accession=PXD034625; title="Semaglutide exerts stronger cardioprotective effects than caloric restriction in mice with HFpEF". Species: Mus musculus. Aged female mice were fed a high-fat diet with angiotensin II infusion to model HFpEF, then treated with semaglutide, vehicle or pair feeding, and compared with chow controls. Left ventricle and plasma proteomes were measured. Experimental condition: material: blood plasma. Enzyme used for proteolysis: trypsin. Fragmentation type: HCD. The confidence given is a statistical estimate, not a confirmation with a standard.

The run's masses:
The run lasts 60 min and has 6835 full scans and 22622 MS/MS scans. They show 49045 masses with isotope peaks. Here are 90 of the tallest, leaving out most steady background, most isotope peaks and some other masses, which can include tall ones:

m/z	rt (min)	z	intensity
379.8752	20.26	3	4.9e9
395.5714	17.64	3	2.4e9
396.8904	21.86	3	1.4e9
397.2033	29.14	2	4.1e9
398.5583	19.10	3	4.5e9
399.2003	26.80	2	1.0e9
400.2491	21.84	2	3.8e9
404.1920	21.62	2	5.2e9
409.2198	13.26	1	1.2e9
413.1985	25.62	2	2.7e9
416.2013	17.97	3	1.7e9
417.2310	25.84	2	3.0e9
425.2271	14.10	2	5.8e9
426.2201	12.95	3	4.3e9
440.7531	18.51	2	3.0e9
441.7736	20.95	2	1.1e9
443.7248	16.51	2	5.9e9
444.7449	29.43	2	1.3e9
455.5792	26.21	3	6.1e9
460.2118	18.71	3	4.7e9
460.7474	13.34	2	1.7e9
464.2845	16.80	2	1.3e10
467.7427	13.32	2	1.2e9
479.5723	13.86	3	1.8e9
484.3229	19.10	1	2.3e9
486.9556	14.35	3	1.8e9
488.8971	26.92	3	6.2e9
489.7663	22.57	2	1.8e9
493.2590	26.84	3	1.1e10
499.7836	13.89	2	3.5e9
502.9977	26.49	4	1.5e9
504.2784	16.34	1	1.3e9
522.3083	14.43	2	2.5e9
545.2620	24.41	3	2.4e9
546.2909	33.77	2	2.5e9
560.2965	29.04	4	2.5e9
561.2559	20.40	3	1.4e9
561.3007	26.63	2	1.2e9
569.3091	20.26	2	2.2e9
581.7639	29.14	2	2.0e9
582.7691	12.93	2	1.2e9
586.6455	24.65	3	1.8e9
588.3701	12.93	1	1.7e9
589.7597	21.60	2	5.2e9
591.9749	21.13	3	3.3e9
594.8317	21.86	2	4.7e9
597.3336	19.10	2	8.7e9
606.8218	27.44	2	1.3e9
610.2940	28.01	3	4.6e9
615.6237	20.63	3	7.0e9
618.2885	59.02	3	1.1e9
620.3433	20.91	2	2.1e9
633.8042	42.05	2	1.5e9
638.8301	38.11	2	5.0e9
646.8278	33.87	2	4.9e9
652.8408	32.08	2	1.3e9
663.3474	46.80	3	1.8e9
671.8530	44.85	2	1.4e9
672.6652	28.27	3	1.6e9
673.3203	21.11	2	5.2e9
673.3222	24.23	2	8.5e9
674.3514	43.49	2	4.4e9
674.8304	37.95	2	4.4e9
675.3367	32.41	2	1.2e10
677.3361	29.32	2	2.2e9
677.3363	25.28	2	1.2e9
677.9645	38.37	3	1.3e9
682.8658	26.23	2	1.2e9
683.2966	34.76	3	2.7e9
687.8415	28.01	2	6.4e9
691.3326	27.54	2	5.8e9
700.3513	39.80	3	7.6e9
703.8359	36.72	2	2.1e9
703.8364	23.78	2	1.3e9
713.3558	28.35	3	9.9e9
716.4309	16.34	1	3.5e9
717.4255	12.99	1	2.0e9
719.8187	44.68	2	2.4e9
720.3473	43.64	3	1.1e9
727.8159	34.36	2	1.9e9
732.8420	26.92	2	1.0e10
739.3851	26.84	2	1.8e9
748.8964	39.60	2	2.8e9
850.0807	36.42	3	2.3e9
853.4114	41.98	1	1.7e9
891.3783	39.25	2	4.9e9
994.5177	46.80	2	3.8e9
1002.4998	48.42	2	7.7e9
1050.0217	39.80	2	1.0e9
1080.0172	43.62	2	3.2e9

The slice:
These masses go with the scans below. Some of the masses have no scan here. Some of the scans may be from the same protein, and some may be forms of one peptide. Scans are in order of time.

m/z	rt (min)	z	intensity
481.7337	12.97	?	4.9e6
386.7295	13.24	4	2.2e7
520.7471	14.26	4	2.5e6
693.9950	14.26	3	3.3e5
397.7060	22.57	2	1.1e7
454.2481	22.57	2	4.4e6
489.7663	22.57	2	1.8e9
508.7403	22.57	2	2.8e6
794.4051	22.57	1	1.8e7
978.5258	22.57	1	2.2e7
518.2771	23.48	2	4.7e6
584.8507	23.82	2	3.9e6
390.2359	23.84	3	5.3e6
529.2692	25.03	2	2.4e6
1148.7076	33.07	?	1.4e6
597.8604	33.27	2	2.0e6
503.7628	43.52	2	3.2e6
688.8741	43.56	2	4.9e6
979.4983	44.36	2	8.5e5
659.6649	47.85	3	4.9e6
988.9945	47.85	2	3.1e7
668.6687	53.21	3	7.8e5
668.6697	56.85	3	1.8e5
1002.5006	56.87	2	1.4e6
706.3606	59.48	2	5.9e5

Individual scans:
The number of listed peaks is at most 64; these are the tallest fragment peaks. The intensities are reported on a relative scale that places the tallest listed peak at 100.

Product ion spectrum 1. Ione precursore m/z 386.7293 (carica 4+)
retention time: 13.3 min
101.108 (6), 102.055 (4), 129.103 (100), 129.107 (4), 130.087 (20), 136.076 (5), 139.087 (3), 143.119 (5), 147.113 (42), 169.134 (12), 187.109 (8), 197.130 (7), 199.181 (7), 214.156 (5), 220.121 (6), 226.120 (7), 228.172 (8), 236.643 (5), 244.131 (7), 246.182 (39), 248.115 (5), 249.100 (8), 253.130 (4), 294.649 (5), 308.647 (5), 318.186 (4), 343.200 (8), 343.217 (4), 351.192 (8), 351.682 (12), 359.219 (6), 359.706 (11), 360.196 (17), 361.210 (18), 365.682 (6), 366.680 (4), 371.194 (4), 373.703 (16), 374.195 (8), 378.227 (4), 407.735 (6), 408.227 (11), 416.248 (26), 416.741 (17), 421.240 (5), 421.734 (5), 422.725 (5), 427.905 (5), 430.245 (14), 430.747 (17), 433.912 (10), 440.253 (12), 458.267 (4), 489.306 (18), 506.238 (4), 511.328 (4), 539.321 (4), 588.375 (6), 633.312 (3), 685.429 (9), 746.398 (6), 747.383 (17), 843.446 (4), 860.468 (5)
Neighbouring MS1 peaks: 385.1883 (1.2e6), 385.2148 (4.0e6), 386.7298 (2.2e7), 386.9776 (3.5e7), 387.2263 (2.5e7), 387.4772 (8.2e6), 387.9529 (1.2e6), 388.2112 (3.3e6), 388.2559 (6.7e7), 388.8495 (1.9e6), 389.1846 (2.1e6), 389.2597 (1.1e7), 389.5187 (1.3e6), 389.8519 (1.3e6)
Call: QHKE[-18.0106]QLLPVKDVK (65%)
Protein: Complement factor B (Cfb, P04186), if the peptide is right
Peaks accounted for: imm K 101.108 | y1-H2O 129.103 | y1-NH3 130.087 | y1 147.113 | y2-H2O 228.172 | y4-NH3²⁺ 236.643 | y2 246.182 | b2-H2O 248.115 | b2-NH3 249.100 | b4²⁺ 253.130 | b5-NH3²⁺ 308.647 | y3-H2O 343.200 | y6²⁺ 343.217 | y3 361.210 | b6²⁺ 373.703 | b7-H2O²⁺ 421.240 | b7-NH3²⁺ 421.734 | b7²⁺ 430.245 | internal PVKD 440.253 | y4 489.306 | y9-H2O²⁺ 511.328 | internal PVKDV 539.321 | y5 588.375 | b5 633.312 | y6 685.429 | b6 746.398

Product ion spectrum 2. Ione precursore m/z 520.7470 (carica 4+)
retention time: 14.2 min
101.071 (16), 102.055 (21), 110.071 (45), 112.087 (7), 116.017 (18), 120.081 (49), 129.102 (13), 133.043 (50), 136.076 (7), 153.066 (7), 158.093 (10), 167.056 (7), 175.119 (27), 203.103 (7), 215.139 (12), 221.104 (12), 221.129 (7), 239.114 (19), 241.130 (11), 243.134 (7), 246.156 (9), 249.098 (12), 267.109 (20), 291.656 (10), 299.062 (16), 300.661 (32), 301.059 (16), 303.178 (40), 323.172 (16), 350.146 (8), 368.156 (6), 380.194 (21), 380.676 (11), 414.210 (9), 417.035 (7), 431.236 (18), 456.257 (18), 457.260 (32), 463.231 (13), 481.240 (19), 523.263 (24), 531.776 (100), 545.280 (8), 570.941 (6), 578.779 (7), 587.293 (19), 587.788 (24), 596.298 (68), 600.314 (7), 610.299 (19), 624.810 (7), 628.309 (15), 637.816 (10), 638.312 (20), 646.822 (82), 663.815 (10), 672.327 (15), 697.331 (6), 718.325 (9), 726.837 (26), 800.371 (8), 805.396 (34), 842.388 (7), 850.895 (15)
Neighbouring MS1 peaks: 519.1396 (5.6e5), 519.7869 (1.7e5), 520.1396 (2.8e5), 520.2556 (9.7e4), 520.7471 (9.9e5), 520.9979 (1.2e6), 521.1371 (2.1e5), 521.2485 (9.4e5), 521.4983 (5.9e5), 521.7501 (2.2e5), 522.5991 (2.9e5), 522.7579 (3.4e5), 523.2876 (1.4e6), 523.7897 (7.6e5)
Call: LEHTFC[+57.0215]TETRPYNQGAR (99%)
Protein: Methylthioribose-1-phosphate isomerase (Mri1, Q9CQT1)
Peaks accounted for: imm Q 101.071 | imm E 102.055 | imm H 110.071 | imm R-NH3 112.087 | imm F 120.081 | imm C(cam) 133.043 | imm Y 136.076 | y1-NH3 158.093 | y1 175.119 | a2 215.139 | internal HT-H2O 221.104 | internal HT 239.114 | b2 243.134 | y2 246.156 | internal EH-H2O 249.098 | internal EH 267.109 | y3 303.178 | internal EHT-H2O 350.146 | internal EHT 368.156 | b3 380.194 | y4-NH3 414.210 | y4 431.236 | b4-H2O 463.231 | b4 481.240 | y9-NH3²⁺ 523.263 | y9²⁺ 531.776 | y5 545.280 | y10-H2O²⁺ 587.293 | y10-NH3²⁺ 587.788 | y10²⁺ 596.298 | a5 600.314 | b5-H2O 610.299 | b5 628.309 | y11-H2O²⁺ 637.816 | y11-NH3²⁺ 638.312 | y11²⁺ 646.822 | y12-NH3²⁺ 718.325 | y12²⁺ 726.837 | y13²⁺ 800.371 | y7 805.396 | y14-NH3²⁺ 842.388 | y14²⁺ 850.895

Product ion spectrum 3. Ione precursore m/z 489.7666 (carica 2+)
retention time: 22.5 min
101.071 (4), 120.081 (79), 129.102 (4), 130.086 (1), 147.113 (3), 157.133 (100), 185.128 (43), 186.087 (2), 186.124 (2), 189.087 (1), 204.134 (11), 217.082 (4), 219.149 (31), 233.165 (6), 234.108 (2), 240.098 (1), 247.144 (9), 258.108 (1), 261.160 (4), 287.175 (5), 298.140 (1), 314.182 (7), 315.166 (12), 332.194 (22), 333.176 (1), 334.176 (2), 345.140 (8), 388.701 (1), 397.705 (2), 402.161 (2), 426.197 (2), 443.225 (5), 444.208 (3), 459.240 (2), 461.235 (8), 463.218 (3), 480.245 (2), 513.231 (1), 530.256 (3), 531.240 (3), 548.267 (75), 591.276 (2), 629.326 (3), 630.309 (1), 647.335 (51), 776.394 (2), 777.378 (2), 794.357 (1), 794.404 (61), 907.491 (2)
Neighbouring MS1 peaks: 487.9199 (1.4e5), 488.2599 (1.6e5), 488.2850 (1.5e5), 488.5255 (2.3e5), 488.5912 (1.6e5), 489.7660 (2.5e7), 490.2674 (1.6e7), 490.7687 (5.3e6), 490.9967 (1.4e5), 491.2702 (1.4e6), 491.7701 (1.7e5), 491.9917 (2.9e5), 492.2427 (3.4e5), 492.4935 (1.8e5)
Call: ALFVSEQGK (99%)
Protein: Complement factor B (Cfb, P04186)
Peaks accounted for: imm Q 101.071 | imm F 120.081 | y1-H2O 129.102 | y1-NH3 130.086 | y1 147.113 | a2 157.133 | b2 185.128 | internal QG 186.087 | y2-H2O 186.124 | internal SE-CO 189.087 | y2 204.134 | internal SE 217.082 | internal FV-CO 219.149 | internal LF-CO 233.165 | internal EQ-H2O 240.098 | internal FV 247.144 | internal EQ 258.108 | internal LF 261.160 | b3-H2O 314.182 | y3-NH3 315.166 | b3 332.194 | internal FVS 334.176 | internal SEQ 345.140 | y7-H2O²⁺ 388.701 | y7²⁺ 397.705 | internal SEQG 402.161 | y4-H2O 443.225 | y4-NH3 444.208 | y4 461.235 | internal FVSE 463.218 | y5-H2O 530.256 | y5-NH3 531.240 | y5 548.267 | b6-H2O 629.326 | y6-NH3 630.309 | b6 647.335 | y7-H2O 776.394 | y7-NH3 777.378 | y7 794.404 | y8 907.491

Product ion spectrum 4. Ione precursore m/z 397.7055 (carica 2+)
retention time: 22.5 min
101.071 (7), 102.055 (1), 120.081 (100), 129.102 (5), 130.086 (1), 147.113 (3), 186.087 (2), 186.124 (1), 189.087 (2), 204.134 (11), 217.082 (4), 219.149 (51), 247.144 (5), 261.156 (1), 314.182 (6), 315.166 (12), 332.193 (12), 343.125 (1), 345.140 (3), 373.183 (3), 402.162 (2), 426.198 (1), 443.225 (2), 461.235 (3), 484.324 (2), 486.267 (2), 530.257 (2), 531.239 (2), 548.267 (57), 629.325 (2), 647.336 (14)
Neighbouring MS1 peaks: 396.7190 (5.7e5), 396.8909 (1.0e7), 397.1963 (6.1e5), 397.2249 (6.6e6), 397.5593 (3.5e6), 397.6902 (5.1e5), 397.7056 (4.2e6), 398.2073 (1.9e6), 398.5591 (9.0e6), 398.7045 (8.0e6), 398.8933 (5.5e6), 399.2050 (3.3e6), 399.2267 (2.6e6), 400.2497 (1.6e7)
Compared with scan 3, this peptide measures about 184.12 Da lighter. The two peak together, so the shorter may have broken off the longer in the ion source. Recurring here: that scan's y1, y2, y4 and y5.
Call: FVSEQGK (99%)
Protein: Complement factor B (Cfb, P04186)
Peaks accounted for: imm Q 101.071 | imm E 102.055 | imm F 120.081 | y1-H2O 129.102 | y1-NH3 130.086 | y1 147.113 | internal QG 186.087 | y2-H2O 186.124 | internal SE-CO 189.087 | y2 204.134 | internal SE 217.082 | a2 219.149 | b2 247.144 | y3-H2O 314.182 | y3-NH3 315.166 | y3 332.193 | internal SEQ 345.140 | internal SEQG 402.162 | y4-H2O 443.225 | y4 461.235 | y5-H2O 530.257 | y5-NH3 531.239 | y5 548.267 | y6-H2O 629.325 | y6 647.336

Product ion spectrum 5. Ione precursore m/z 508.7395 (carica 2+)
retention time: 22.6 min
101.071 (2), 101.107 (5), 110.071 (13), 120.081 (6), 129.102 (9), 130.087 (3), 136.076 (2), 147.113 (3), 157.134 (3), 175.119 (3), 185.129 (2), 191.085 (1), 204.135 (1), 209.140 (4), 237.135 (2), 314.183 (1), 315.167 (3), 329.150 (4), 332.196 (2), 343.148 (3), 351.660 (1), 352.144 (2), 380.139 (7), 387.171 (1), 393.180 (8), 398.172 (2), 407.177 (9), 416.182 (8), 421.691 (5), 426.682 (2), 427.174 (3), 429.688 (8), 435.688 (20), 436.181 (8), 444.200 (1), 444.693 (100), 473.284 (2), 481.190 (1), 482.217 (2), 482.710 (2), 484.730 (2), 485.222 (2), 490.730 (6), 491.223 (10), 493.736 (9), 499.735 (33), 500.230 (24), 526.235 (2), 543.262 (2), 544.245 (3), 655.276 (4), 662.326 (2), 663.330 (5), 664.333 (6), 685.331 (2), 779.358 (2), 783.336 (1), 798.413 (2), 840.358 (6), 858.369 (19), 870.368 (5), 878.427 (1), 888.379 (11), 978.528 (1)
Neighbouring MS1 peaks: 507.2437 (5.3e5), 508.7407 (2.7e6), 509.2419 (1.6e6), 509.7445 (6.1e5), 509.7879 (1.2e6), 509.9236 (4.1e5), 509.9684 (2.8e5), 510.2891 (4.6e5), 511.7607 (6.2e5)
Call: ALFVSEQGK plus a calcium ion in place of two protons (+37.947 Da), site not determined (35%)
Protein: Complement factor B (Cfb, P04186), if the peptide is right
Peaks accounted for: imm Q 101.071 | imm K 101.107 | imm F 120.081 | y1-H2O 129.102 | y1-NH3 130.087 | y1 147.113 | a2 157.134 | b2 185.129 | y2 204.135 | b3-H2O 314.183 | y3-NH3 315.167 | b3 332.196 | y6²⁺ 343.148 | parent-H2O²⁺ 499.735 | parent-NH3²⁺ 500.230 | b8 870.368

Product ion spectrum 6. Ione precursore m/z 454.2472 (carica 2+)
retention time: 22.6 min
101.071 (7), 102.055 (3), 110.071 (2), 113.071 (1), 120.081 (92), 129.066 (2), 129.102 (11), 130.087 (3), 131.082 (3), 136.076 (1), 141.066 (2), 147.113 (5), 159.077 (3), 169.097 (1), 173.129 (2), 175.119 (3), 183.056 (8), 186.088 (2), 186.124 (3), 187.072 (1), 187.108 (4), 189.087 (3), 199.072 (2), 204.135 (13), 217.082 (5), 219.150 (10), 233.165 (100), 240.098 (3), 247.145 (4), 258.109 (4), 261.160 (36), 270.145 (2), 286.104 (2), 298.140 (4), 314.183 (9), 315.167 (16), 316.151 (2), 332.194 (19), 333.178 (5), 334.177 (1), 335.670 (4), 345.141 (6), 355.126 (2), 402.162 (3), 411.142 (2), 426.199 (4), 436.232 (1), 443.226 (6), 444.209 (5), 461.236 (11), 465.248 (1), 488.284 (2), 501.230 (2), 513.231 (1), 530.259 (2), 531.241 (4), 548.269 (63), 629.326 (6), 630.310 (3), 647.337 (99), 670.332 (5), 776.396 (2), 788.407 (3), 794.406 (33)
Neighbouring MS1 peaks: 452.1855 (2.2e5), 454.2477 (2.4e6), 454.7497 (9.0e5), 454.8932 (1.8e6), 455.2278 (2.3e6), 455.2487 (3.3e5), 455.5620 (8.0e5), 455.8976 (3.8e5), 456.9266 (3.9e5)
Compared with scan 3, the neutral mass is about 71.04 Da lighter. The two peak together, so the shorter may have broken off the longer in the ion source. Shared peaks include that scan's y1, y2, y4, y5 and y7. Moved by the same mass: scan 3's b3 to 261.160 (b2 here).
Call: LFVSEQGK (99%)
Protein: Complement factor B (Cfb, P04186)
Peaks accounted for: imm Q 101.071 | imm E 102.055 | imm F 120.081 | y1-H2O 129.102 | y1-NH3 130.087 | y1 147.113 | internal QG 186.088 | y2-H2O 186.124 | y2-NH3 187.108 | internal SE-CO 189.087 | internal SE-H2O 199.072 | y2 204.135 | internal SE 217.082 | internal FV-CO 219.150 | a2 233.165 | internal EQ-H2O 240.098 | internal FV 247.145 | internal EQ 258.109 | b2 261.160 | internal VSE-H2O 298.140 | y3-H2O 314.183 | y3-NH3 315.167 | internal VSE 316.151 | y3 332.194 | internal FVS 334.177 | internal SEQ 345.141 | internal SEQG 402.162 | y4-H2O 443.226 | y4-NH3 444.209 | y4 461.236 | y5-H2O 530.259 | y5-NH3 531.241 | y5 548.269 | y6-H2O 629.326 | y6-NH3 630.310 | y6 647.337 | y7-H2O 776.396 | y7 794.406

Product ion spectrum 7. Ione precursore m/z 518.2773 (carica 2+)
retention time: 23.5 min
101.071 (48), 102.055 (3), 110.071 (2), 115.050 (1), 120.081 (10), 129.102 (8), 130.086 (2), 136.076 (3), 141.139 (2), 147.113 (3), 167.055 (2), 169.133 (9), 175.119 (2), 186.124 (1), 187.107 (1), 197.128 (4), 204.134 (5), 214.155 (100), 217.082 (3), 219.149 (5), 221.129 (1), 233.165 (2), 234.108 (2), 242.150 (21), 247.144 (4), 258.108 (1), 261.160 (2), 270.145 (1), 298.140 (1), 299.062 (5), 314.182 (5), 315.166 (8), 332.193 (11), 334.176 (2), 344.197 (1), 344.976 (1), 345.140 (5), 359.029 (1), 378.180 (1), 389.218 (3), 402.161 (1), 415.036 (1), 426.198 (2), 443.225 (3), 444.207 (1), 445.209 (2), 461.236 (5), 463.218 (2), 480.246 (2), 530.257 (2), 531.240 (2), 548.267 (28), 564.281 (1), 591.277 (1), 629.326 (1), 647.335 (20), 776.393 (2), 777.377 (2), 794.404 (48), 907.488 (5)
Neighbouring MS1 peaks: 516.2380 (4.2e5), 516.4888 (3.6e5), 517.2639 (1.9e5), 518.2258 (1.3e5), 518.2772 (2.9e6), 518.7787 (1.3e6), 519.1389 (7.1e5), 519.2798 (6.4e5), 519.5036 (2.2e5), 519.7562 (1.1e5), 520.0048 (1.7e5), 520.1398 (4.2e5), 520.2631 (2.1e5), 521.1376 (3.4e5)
Compared with scan 3, this peptide measures about 57.02 Da heavier. Shared peaks include that scan's y1, y2, y4, y5, y7 and y8. Moved by the same mass: that scan's b2 to 242.150, b3 to 389.218.
Call: [+57.0215]-ALFVSEQGK (85%)
Protein: Complement factor B (Cfb, P04186)
Peaks accounted for: a1 101.071 | imm E 102.055 | imm F 120.081 | y1-H2O 129.102 | y1-NH3 130.086 | y1 147.113 | y2-H2O 186.124 | y2-NH3 187.107 | y2 204.134 | a2 214.155 | internal SE 217.082 | internal FV-CO 219.149 | internal LF-CO 233.165 | b2 242.150 | internal FV 247.144 | internal EQ 258.108 | internal LF 261.160 | y3-H2O 314.182 | y3-NH3 315.166 | y3 332.193 | internal FVS 334.176 | internal SEQ 345.140 | b3 389.218 | internal SEQG 402.161 | y4-H2O 443.225 | y4-NH3 444.207 | y4 461.236 | internal FVSE 463.218 | y5-H2O 530.257 | y5-NH3 531.240 | y5 548.267 | y6-H2O 629.326 | y6 647.335 | y7-H2O 776.393 | y7-NH3 777.377 | y7 794.404 | y8 907.488

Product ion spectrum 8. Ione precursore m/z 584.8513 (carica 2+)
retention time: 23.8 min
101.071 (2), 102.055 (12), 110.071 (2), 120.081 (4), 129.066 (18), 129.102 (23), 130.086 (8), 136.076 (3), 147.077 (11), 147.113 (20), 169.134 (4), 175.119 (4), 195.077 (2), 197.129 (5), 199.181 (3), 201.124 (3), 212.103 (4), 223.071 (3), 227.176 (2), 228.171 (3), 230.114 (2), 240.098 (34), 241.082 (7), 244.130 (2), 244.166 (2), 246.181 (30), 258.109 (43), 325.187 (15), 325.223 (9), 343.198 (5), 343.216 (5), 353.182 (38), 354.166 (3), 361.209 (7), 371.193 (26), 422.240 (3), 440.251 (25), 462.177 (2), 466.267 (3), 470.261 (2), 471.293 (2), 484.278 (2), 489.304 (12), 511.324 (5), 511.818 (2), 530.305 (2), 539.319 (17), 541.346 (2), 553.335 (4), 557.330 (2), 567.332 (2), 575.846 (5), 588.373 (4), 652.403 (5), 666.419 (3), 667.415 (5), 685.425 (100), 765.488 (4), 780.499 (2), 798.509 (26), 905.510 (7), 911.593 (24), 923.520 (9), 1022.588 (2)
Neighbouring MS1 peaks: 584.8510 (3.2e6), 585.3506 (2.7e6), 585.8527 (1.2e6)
Call: EQLLPVKDVK (99%)
Protein: Complement factor B (Cfb, P04186)
Peaks accounted for: imm Q 101.071 | a1 102.055 | y1-H2O 129.102 | y1-NH3 130.086 | y1 147.113 | internal PV-CO 169.134 | internal PV 197.129 | internal LL-CO 199.181 | internal LL 227.176 | y2-H2O 228.171 | a2 230.114 | b2-H2O 240.098 | b2-NH3 241.082 | internal KD 244.130 | y2 246.181 | b2 258.109 | internal PVK 325.223 | a3 343.198 | y6²⁺ 343.216 | b3-H2O 353.182 | b3-NH3 354.166 | y3 361.209 | b3 371.193 | internal PVKD 440.251 | b4-H2O 466.267 | y4-H2O 471.293 | b4 484.278 | y4 489.304 | y9-H2O²⁺ 511.324 | y9-NH3²⁺ 511.818 | internal PVKDV 539.319 | parent-H2O²⁺ 575.846 | y5 588.373 | y6-H2O 667.415 | y6 685.425 | y7-H2O 780.499 | y7 798.509 | b8-H2O 905.510 | y8 911.593 | b8 923.520 | b9 1022.588

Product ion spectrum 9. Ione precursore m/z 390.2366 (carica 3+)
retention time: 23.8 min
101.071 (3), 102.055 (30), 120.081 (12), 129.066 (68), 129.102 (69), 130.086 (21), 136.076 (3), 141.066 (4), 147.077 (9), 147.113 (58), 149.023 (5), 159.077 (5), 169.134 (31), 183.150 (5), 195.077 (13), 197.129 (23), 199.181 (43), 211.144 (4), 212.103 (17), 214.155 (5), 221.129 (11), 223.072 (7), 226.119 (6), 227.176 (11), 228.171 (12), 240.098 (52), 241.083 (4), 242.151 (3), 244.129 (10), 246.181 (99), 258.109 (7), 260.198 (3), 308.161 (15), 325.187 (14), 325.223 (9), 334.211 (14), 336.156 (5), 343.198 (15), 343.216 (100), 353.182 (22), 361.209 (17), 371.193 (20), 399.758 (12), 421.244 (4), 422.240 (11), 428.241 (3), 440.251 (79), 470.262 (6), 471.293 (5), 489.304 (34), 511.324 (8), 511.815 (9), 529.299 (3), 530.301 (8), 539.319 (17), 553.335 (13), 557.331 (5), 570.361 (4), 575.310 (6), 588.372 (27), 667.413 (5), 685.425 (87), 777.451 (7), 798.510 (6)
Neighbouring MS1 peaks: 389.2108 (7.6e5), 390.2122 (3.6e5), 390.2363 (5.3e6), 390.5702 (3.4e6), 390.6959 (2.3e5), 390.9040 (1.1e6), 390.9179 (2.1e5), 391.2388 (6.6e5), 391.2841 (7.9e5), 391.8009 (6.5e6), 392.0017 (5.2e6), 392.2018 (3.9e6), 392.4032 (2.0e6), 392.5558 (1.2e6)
The same neutral mass as scan 8, at another charge and at about the same time. Recurring here: scan 8's y1, y2, y3, y4, y5, y6, y6²⁺ and y7.
Call: EQLLPVKDVK (99%)
Protein: Complement factor B (Cfb, P04186)
Peaks accounted for: imm Q 101.071 | a1 102.055 | y1-H2O 129.102 | y1-NH3 130.086 | y1 147.113 | internal PV-CO 169.134 | internal LP-CO 183.150 | internal PV 197.129 | internal LL-CO 199.181 | internal LP 211.144 | internal QL-CO 214.155 | internal LL 227.176 | y2-H2O 228.171 | b2-H2O 240.098 | b2-NH3 241.083 | internal QL 242.151 | internal KD 244.129 | y2 246.181 | b2 258.109 | internal PVK 325.223 | y6-H2O²⁺ 334.211 | a3 343.198 | y6²⁺ 343.216 | b3-H2O 353.182 | y3 361.209 | b3 371.193 | y7²⁺ 399.758 | internal PVKD 440.251 | y4-H2O 471.293 | y4 489.304 | y9-H2O²⁺ 511.324 | y9-NH3²⁺ 511.815 | internal PVKDV 539.319 | y5-H2O 570.361 | y5 588.372 | y6-H2O 667.413 | y6 685.425 | y7 798.510

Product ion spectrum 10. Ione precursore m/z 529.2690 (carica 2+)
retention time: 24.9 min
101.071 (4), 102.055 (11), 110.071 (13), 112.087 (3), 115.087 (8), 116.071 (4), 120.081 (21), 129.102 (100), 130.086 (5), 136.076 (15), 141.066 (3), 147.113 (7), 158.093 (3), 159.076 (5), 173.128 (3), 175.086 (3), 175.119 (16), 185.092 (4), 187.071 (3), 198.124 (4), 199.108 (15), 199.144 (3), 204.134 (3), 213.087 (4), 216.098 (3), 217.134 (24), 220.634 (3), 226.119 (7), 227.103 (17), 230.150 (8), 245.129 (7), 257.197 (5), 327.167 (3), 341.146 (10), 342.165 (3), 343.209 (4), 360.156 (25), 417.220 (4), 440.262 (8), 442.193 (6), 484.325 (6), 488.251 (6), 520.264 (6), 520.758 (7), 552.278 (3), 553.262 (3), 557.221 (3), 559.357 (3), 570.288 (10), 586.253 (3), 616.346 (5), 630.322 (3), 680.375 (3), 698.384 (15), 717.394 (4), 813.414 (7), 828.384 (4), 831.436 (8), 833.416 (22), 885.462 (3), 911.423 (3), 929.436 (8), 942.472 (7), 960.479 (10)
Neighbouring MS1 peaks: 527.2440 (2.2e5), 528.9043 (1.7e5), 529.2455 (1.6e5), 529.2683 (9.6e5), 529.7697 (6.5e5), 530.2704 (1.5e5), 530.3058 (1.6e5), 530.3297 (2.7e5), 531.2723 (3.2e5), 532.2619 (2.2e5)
Call: unidentified

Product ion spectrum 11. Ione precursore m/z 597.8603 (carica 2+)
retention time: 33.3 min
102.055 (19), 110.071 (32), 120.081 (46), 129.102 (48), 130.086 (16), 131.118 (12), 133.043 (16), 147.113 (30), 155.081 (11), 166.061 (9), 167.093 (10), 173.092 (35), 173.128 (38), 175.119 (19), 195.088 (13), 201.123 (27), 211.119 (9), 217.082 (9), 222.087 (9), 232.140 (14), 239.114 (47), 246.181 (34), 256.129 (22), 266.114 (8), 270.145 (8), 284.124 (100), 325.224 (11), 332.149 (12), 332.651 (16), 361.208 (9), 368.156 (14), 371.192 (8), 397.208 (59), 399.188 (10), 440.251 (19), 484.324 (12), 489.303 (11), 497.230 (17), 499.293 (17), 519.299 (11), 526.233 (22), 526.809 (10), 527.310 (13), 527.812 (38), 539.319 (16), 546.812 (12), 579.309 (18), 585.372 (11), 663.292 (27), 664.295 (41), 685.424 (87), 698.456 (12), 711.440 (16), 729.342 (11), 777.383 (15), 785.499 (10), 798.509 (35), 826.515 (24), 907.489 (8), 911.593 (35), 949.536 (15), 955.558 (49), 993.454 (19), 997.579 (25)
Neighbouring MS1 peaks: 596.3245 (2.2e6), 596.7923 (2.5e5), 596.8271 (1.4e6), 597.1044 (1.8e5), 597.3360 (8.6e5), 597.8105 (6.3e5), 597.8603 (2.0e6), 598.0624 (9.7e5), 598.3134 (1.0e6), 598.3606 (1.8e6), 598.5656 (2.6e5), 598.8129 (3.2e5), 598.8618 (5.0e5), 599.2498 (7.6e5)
Relative to scan 8, this peptide measures about 26.02 Da heavier. Recurring here: scan 8's y1, y2, y3, y4, y6, y7 and y8. Moved by the same mass: that scan's b2 to 284.124, b3 to 397.208, b8 to 949.536.
Call: [+26.0157]-EQLLPVKDVK (85%)
Protein: Complement factor B (Cfb, P04186)
Peaks accounted for: imm E 102.055 | y1-H2O 129.102 | y1-NH3 130.086 | y1 147.113 | y2 246.181 | a2 256.129 | b2-H2O 266.114 | b2 284.124 | internal PVK 325.224 | y3 361.208 | b3 397.208 | internal PVKD 440.251 | y4 489.303 | internal PVKDV 539.319 | y6 685.424 | y7 798.509 | y8 911.593 | b8 949.536

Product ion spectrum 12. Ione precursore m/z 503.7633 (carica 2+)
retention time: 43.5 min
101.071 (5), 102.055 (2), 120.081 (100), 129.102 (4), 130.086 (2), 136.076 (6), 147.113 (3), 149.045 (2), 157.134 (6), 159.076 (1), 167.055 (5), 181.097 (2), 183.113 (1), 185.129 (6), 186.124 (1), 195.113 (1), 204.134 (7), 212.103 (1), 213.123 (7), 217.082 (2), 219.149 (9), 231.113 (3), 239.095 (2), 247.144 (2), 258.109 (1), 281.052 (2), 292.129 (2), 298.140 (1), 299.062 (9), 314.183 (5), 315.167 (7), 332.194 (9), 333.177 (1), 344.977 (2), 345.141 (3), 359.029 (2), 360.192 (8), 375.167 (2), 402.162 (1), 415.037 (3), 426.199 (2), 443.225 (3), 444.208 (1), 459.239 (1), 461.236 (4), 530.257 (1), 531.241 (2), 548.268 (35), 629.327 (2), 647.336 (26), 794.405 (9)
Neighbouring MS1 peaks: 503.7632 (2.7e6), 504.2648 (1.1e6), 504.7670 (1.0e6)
Against scan 3, this peptide measures about 27.99 Da heavier. Shared peaks include scan 3's y1, y2, y4, y5 and y7. Moved by the same mass: that scan's b2 to 213.123, b3 to 360.192.
Call: [+27.9949]-ALFVSEQGK (90%)
Protein: Complement factor B (Cfb, P04186)
Peaks accounted for: imm Q 101.071 | imm E 102.055 | imm F 120.081 | y1-H2O 129.102 | y1-NH3 130.086 | y1 147.113 | a2 185.129 | y2-H2O 186.124 | b2-H2O 195.113 | y2 204.134 | b2 213.123 | internal SE 217.082 | internal FV-CO 219.149 | internal FV 247.144 | internal EQ 258.109 | y3-H2O 314.183 | y3-NH3 315.167 | y3 332.194 | internal SEQ 345.141 | b3 360.192 | internal SEQG 402.162 | y4-H2O 443.225 | y4-NH3 444.208 | y4 461.236 | y5-H2O 530.257 | y5-NH3 531.241 | y5 548.268 | y6-H2O 629.327 | y6 647.336 | y7 794.405

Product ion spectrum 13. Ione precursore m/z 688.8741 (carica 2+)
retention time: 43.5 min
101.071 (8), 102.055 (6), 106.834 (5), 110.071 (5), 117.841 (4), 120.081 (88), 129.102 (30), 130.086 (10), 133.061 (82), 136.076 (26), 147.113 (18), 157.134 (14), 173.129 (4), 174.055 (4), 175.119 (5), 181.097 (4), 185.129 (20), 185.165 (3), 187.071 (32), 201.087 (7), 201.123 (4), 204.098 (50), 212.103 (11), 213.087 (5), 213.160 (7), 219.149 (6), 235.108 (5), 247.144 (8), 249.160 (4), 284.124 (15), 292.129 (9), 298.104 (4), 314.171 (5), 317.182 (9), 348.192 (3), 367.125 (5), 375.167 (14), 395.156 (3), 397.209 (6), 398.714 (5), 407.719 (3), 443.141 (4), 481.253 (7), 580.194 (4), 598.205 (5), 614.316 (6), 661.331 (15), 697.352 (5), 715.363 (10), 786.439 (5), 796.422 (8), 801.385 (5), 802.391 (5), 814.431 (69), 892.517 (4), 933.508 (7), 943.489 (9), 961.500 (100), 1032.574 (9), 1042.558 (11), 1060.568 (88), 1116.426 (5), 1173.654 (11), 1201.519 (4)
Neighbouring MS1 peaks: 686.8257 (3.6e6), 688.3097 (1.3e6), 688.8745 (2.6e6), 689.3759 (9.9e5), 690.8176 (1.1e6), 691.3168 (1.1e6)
Call: KLEQDTVFVLAN (99%)
Protein: Alpha-1-antitrypsin 1-5 (Serpina1e, Q00898)
Peaks accounted for: imm Q 101.071 | imm E 102.055 | imm F 120.081 | y1 133.061 | internal LA-CO 157.134 | internal TV-CO 173.129 | internal LA 185.129 | internal VL-CO 185.165 | y2-NH3 187.071 | internal TV 201.123 | y2 204.098 | internal VL 213.160 | internal VF-CO 219.149 | internal VF 247.144 | y3 317.182 | internal TVF 348.192 | b7-H2O²⁺ 398.714 | b7²⁺ 407.719 | b8²⁺ 481.253 | b5 614.316 | b6-H2O 697.352 | b6 715.363 | a7 786.439 | b7-H2O 796.422 | b7 814.431 | a8 933.508 | b8-H2O 943.489 | b8 961.500 | a9 1032.574 | b9-H2O 1042.558 | b9 1060.568 | b10 1173.654

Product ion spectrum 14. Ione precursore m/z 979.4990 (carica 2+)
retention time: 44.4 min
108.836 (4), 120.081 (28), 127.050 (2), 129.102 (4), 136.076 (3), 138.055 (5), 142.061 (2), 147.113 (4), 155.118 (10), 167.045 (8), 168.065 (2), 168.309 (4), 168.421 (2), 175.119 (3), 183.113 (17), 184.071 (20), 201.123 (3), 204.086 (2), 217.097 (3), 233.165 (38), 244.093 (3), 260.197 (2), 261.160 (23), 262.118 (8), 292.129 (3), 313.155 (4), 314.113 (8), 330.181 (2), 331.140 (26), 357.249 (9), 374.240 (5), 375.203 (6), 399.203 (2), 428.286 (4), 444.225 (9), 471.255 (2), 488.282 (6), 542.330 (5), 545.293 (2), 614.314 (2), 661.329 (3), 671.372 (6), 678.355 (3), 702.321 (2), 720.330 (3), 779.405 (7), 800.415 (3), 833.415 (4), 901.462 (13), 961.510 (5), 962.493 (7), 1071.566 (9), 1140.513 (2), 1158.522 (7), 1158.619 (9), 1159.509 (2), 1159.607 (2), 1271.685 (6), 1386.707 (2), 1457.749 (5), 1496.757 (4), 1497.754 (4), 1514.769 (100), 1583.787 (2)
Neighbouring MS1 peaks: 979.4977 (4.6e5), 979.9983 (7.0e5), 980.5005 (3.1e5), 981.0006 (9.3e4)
Call: IFNS[-18.0106]GADLSGITEENAPLK (90%)
Protein: Alpha-1-antitrypsin 1-5 (Serpina1e, Q00898)
Peaks accounted for: imm F 120.081 | internal S[-18.0106]G 127.050 | y1-H2O 129.102 | y1 147.113 | internal LS-H2O 183.113 | internal NS[-18.0106] 184.071 | internal LS 201.123 | a2 233.165 | internal EN 244.093 | y2 260.197 | b2 261.160 | internal FN 262.118 | internal FNS[-18.0106] 331.140 | y3 357.249 | b3 375.203 | y4 428.286 | b4 444.225 | y5 542.330 | y6 671.372 | y7 800.415 | y8 901.462 | y10 1071.566 | y12 1271.685 | y13 1386.707 | y14 1457.749 | y15-H2O 1496.757 | y15-NH3 1497.754 | y15 1514.769 | y16 1583.787

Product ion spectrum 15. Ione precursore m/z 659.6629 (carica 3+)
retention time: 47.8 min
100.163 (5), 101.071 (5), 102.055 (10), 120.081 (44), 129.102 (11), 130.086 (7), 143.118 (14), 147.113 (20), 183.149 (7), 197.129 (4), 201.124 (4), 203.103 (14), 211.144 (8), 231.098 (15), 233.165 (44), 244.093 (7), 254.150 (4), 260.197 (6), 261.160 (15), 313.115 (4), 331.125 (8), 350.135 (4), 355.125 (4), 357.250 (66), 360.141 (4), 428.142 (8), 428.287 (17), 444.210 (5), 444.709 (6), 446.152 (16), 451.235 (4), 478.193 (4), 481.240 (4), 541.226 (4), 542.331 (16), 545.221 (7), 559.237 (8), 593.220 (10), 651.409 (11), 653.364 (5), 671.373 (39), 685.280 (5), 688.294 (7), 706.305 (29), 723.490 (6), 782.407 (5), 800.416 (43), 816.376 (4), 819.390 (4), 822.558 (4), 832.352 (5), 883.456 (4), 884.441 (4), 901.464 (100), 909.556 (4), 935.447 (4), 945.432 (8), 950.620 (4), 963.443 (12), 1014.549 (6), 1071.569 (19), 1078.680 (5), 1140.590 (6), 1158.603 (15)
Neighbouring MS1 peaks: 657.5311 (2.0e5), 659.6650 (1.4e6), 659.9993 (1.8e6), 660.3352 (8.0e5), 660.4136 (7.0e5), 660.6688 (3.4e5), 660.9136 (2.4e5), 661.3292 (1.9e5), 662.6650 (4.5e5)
Compared with scan 14, this peptide measures about 18.98 Da heavier. Recurring here: scan 14's y2, y3, y4, y5, y6, y7, y8 and y10.
Call: IFN[+0.9840]SGADLSGITEENAPLK (90%)
Protein: Alpha-1-antitrypsin 1-5 (Serpina1e, Q00898)
Peaks accounted for: imm E 102.055 | imm F 120.081 | y1-H2O 129.102 | y1-NH3 130.086 | y1 147.113 | internal PL-CO 183.149 | internal LS 201.124 | internal TE-CO 203.103 | internal PL 211.144 | internal TE 231.098 | a2 233.165 | internal EN 244.093 | y2 260.197 | b2 261.160 | internal N[+0.9840]SGA 331.125 | internal FN[+0.9840]S 350.135 | y3 357.250 | internal TEE 360.141 | y4 428.287 | y8²⁺ 451.235 | y5 542.331 | y6-H2O 653.364 | y6 671.373 | b7-H2O 688.294 | b7 706.305 | y7-H2O 782.407 | y7 800.416 | b8 819.390 | y8-H2O 883.456 | y8-NH3 884.441 | y8 901.464 | a10 935.447 | b10-H2O 945.432 | b10 963.443 | y9 1014.549 | y10 1071.569 | y11-H2O 1140.590 | y11 1158.603

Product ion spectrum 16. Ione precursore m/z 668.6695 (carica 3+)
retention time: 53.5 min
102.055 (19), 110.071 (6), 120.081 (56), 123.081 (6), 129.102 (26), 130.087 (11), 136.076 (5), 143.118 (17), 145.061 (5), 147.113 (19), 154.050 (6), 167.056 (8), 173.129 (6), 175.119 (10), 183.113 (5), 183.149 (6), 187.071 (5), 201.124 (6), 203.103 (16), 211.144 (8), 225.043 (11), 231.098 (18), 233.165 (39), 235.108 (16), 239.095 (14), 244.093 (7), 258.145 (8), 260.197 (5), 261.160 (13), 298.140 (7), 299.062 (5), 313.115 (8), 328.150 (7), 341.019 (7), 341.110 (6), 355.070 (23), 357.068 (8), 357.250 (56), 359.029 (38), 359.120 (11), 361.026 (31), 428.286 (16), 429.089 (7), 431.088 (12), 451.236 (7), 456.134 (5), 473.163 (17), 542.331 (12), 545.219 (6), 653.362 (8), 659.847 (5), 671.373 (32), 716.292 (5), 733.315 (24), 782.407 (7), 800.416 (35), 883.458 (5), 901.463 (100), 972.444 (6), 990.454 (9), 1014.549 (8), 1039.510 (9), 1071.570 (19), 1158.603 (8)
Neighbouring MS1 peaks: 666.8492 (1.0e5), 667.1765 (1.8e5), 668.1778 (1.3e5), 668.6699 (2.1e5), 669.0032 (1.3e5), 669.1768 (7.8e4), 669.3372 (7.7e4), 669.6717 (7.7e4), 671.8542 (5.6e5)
Against scan 15, the neutral mass is about 27.02 Da heavier. The peaks in common include that scan's y5, y6, y7, y8, y8²⁺, y9, y10 and y11. Shifted by that mass: scan 15's b7 to 733.315, b10 to 990.454.
Call: IFNS[+27.9949]GADLSGITEENAPLK (80%)
Protein: Alpha-1-antitrypsin 1-5 (Serpina1e, Q00898), if the peptide is right
Peaks accounted for: imm E 102.055 | imm F 120.081 | y1-H2O 129.102 | y1-NH3 130.087 | internal SG 145.061 | y1 147.113 | internal LS-CO 173.129 | internal LS-H2O 183.113 | internal PL-CO 183.149 | internal AD 187.071 | internal LS 201.124 | internal TE-CO 203.103 | internal PL 211.144 | internal TE 231.098 | a2 233.165 | internal EN 244.093 | internal LSG 258.145 | y2 260.197 | b2 261.160 | y3 357.250 | internal S[+27.9949]GAD 359.120 | y4 428.286 | y8²⁺ 451.236 | y5 542.331 | y6-H2O 653.362 | y6 671.373 | b7-NH3 716.292 | b7 733.315 | y7-H2O 782.407 | y7 800.416 | y8-H2O 883.458 | y8 901.463 | b10-H2O 972.444 | b10 990.454 | y9 1014.549 | y10 1071.570 | y11 1158.603

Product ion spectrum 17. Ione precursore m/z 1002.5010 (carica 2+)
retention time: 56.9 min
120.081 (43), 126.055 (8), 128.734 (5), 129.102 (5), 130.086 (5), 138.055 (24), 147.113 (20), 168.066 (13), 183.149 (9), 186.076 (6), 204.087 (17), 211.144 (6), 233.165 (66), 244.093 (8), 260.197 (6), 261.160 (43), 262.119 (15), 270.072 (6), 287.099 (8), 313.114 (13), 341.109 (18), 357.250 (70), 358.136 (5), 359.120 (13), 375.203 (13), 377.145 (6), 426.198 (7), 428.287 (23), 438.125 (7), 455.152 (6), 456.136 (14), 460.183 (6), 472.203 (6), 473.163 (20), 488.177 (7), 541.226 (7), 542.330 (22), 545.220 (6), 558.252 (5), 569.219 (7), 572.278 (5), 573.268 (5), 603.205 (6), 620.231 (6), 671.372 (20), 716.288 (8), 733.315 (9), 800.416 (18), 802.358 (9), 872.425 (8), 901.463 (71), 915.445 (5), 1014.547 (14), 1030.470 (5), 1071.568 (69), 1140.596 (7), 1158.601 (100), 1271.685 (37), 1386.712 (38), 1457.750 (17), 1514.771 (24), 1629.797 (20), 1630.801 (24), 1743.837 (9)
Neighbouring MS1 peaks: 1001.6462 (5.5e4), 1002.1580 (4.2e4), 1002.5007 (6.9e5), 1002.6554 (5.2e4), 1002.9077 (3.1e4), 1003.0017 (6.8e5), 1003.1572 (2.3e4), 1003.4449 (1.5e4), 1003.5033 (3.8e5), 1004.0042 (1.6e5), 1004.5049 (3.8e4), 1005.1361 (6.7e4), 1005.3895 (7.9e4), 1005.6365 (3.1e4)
Compared with scan 15, the neutral mass is about 27.02 Da heavier. The peaks in common include scan 15's y4, y5, y6, y7, y8, y9, y10 and y11. Moved by the same mass: scan 15's b7 to 733.315.
Call: IFNS[+27.9949]GADLSGITEENAPLK (90%)
Protein: Alpha-1-antitrypsin 1-5 (Serpina1e, Q00898)
Peaks accounted for: imm F 120.081 | y1-H2O 129.102 | y1-NH3 130.086 | y1 147.113 | internal PL-CO 183.149 | internal PL 211.144 | a2 233.165 | internal EN 244.093 | y2 260.197 | b2 261.160 | internal FN 262.119 | internal NS[+27.9949]G 287.099 | y3 357.250 | internal NS[+27.9949]GA 358.136 | internal S[+27.9949]GAD 359.120 | b3 375.203 | internal FNS[+27.9949] 377.145 | y4 428.287 | y5 542.330 | y6 671.372 | b7-NH3 716.288 | b7 733.315 | y7 800.416 | y17²⁺ 872.425 | y8 901.463 | y9 1014.547 | y10 1071.568 | y11-H2O 1140.596 | y11 1158.601 | y12 1271.685 | y13 1386.712 | y14 1457.750 | y15 1514.771 | y16 1629.797 | y16 M+1 1630.801 | y17 1743.837

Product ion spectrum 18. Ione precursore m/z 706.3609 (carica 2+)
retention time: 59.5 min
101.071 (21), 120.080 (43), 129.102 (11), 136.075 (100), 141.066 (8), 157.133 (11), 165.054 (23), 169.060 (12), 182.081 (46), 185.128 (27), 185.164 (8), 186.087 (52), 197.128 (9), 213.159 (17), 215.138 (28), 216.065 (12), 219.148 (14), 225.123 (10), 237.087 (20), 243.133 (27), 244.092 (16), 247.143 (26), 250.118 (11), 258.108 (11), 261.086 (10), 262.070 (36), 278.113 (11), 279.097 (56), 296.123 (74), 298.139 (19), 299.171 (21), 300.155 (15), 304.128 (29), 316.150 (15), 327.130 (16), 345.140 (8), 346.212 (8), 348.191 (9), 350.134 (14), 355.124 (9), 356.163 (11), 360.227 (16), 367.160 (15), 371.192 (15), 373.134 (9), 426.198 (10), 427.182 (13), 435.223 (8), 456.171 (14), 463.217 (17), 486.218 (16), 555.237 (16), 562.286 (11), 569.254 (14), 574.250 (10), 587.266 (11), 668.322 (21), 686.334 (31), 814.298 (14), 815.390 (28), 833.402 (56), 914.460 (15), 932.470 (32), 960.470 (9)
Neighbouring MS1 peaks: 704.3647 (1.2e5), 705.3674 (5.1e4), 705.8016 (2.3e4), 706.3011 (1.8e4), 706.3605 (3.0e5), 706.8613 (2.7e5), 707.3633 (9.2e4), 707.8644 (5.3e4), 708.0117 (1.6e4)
Call: LEQDTVFVLANY (99%)
Protein: Alpha-1-antitrypsin 1-5 (Serpina1e, Q00898)
Peaks accounted for: imm Q 101.071 | imm F 120.080 | imm Y 136.075 | internal LA-CO 157.133 | y1 182.081 | internal LA 185.128 | internal VL-CO 185.164 | internal AN 186.087 | internal VL 213.159 | a2 215.138 | internal VF-CO 219.148 | b2-H2O 225.123 | b2 243.133 | internal QD 244.092 | internal VF 247.143 | internal EQ 258.108 | y2-H2O 278.113 | y2-NH3 279.097 | y2 296.123 | internal DTV-H2O 298.139 | internal LAN 299.171 | internal DTV 316.150 | internal QDT-H2O 327.130 | internal QDT 345.140 | internal VFV 346.212 | internal TVF 348.191 | y3-NH3 350.134 | internal EQD-H2O 355.124 | internal FVL 360.227 | y3 367.160 | b3 371.192 | internal EQD 373.134 | y4-NH3 463.217 | b4 486.218 | y5-NH3 562.286 | b5-H2O 569.254 | b5 587.266 | b6-H2O 668.322 | b6 686.334 | b7-H2O 815.390 | b7 833.402 | b8-H2O 914.460 | b8 932.470

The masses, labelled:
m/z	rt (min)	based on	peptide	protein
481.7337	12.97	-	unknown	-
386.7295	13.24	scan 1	QHKE[-18.0106]QLLPVKDVK (uncertain)	Cfb, if the peptide is right
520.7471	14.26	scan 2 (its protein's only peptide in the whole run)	LEHTFC[+57.0215]TETRPYNQGAR	Mri1 (rests on one peptide)
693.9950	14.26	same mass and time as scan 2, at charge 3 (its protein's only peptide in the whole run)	LEHTFC[+57.0215]TETRPYNQGAR	Mri1 (rests on one peptide)
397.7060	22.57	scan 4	FVSEQGK	Cfb
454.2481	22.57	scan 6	LFVSEQGK	Cfb
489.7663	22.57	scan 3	ALFVSEQGK	Cfb
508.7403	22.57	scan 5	ALFVSEQGK with a calcium ion in place of two protons (+37.947 Da); the site is not settled (only a guess)	Cfb, if the peptide is right
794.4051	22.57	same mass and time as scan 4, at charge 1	FVSEQGK	Cfb
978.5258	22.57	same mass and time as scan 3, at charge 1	ALFVSEQGK	Cfb
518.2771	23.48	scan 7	[+57.0215]-ALFVSEQGK	Cfb
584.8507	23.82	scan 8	EQLLPVKDVK	Cfb
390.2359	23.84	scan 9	EQLLPVKDVK	Cfb
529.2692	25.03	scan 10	unknown	-
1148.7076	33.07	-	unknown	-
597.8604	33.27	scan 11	[+26.0157]-EQLLPVKDVK	Cfb
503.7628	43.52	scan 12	[+27.9949]-ALFVSEQGK	Cfb
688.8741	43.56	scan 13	KLEQDTVFVLAN	Serpina1e
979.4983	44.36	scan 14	IFNS[-18.0106]GADLSGITEENAPLK	Serpina1e
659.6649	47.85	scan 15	IFN[+0.9840]SGADLSGITEENAPLK	Serpina1e
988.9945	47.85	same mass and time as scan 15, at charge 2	IFN[+0.9840]SGADLSGITEENAPLK	Serpina1e
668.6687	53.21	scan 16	IFNS[+27.9949]GADLSGITEENAPLK (uncertain)	Serpina1e, if the peptide is right
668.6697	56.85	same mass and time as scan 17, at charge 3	IFNS[+27.9949]GADLSGITEENAPLK	Serpina1e
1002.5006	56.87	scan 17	IFNS[+27.9949]GADLSGITEENAPLK	Serpina1e
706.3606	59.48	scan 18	LEQDTVFVLANY	Serpina1e

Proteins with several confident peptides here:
- Scans 3, 4, 6, 7, 8, 9, 11 and 12: 4 peptides of Complement factor B (Cfb, P04186). These scans cover residues 617-635 of its 761 residues. Scans 1 and 5 may belong here too.
- Scans 13, 14, 15, 17 and 18: 3 peptides of Alpha-1-antitrypsin 1-5 (Serpina1e, Q00898). These scans cover residues 193-205 and 329-347 of its 413 residues. Scan 16 may belong here too.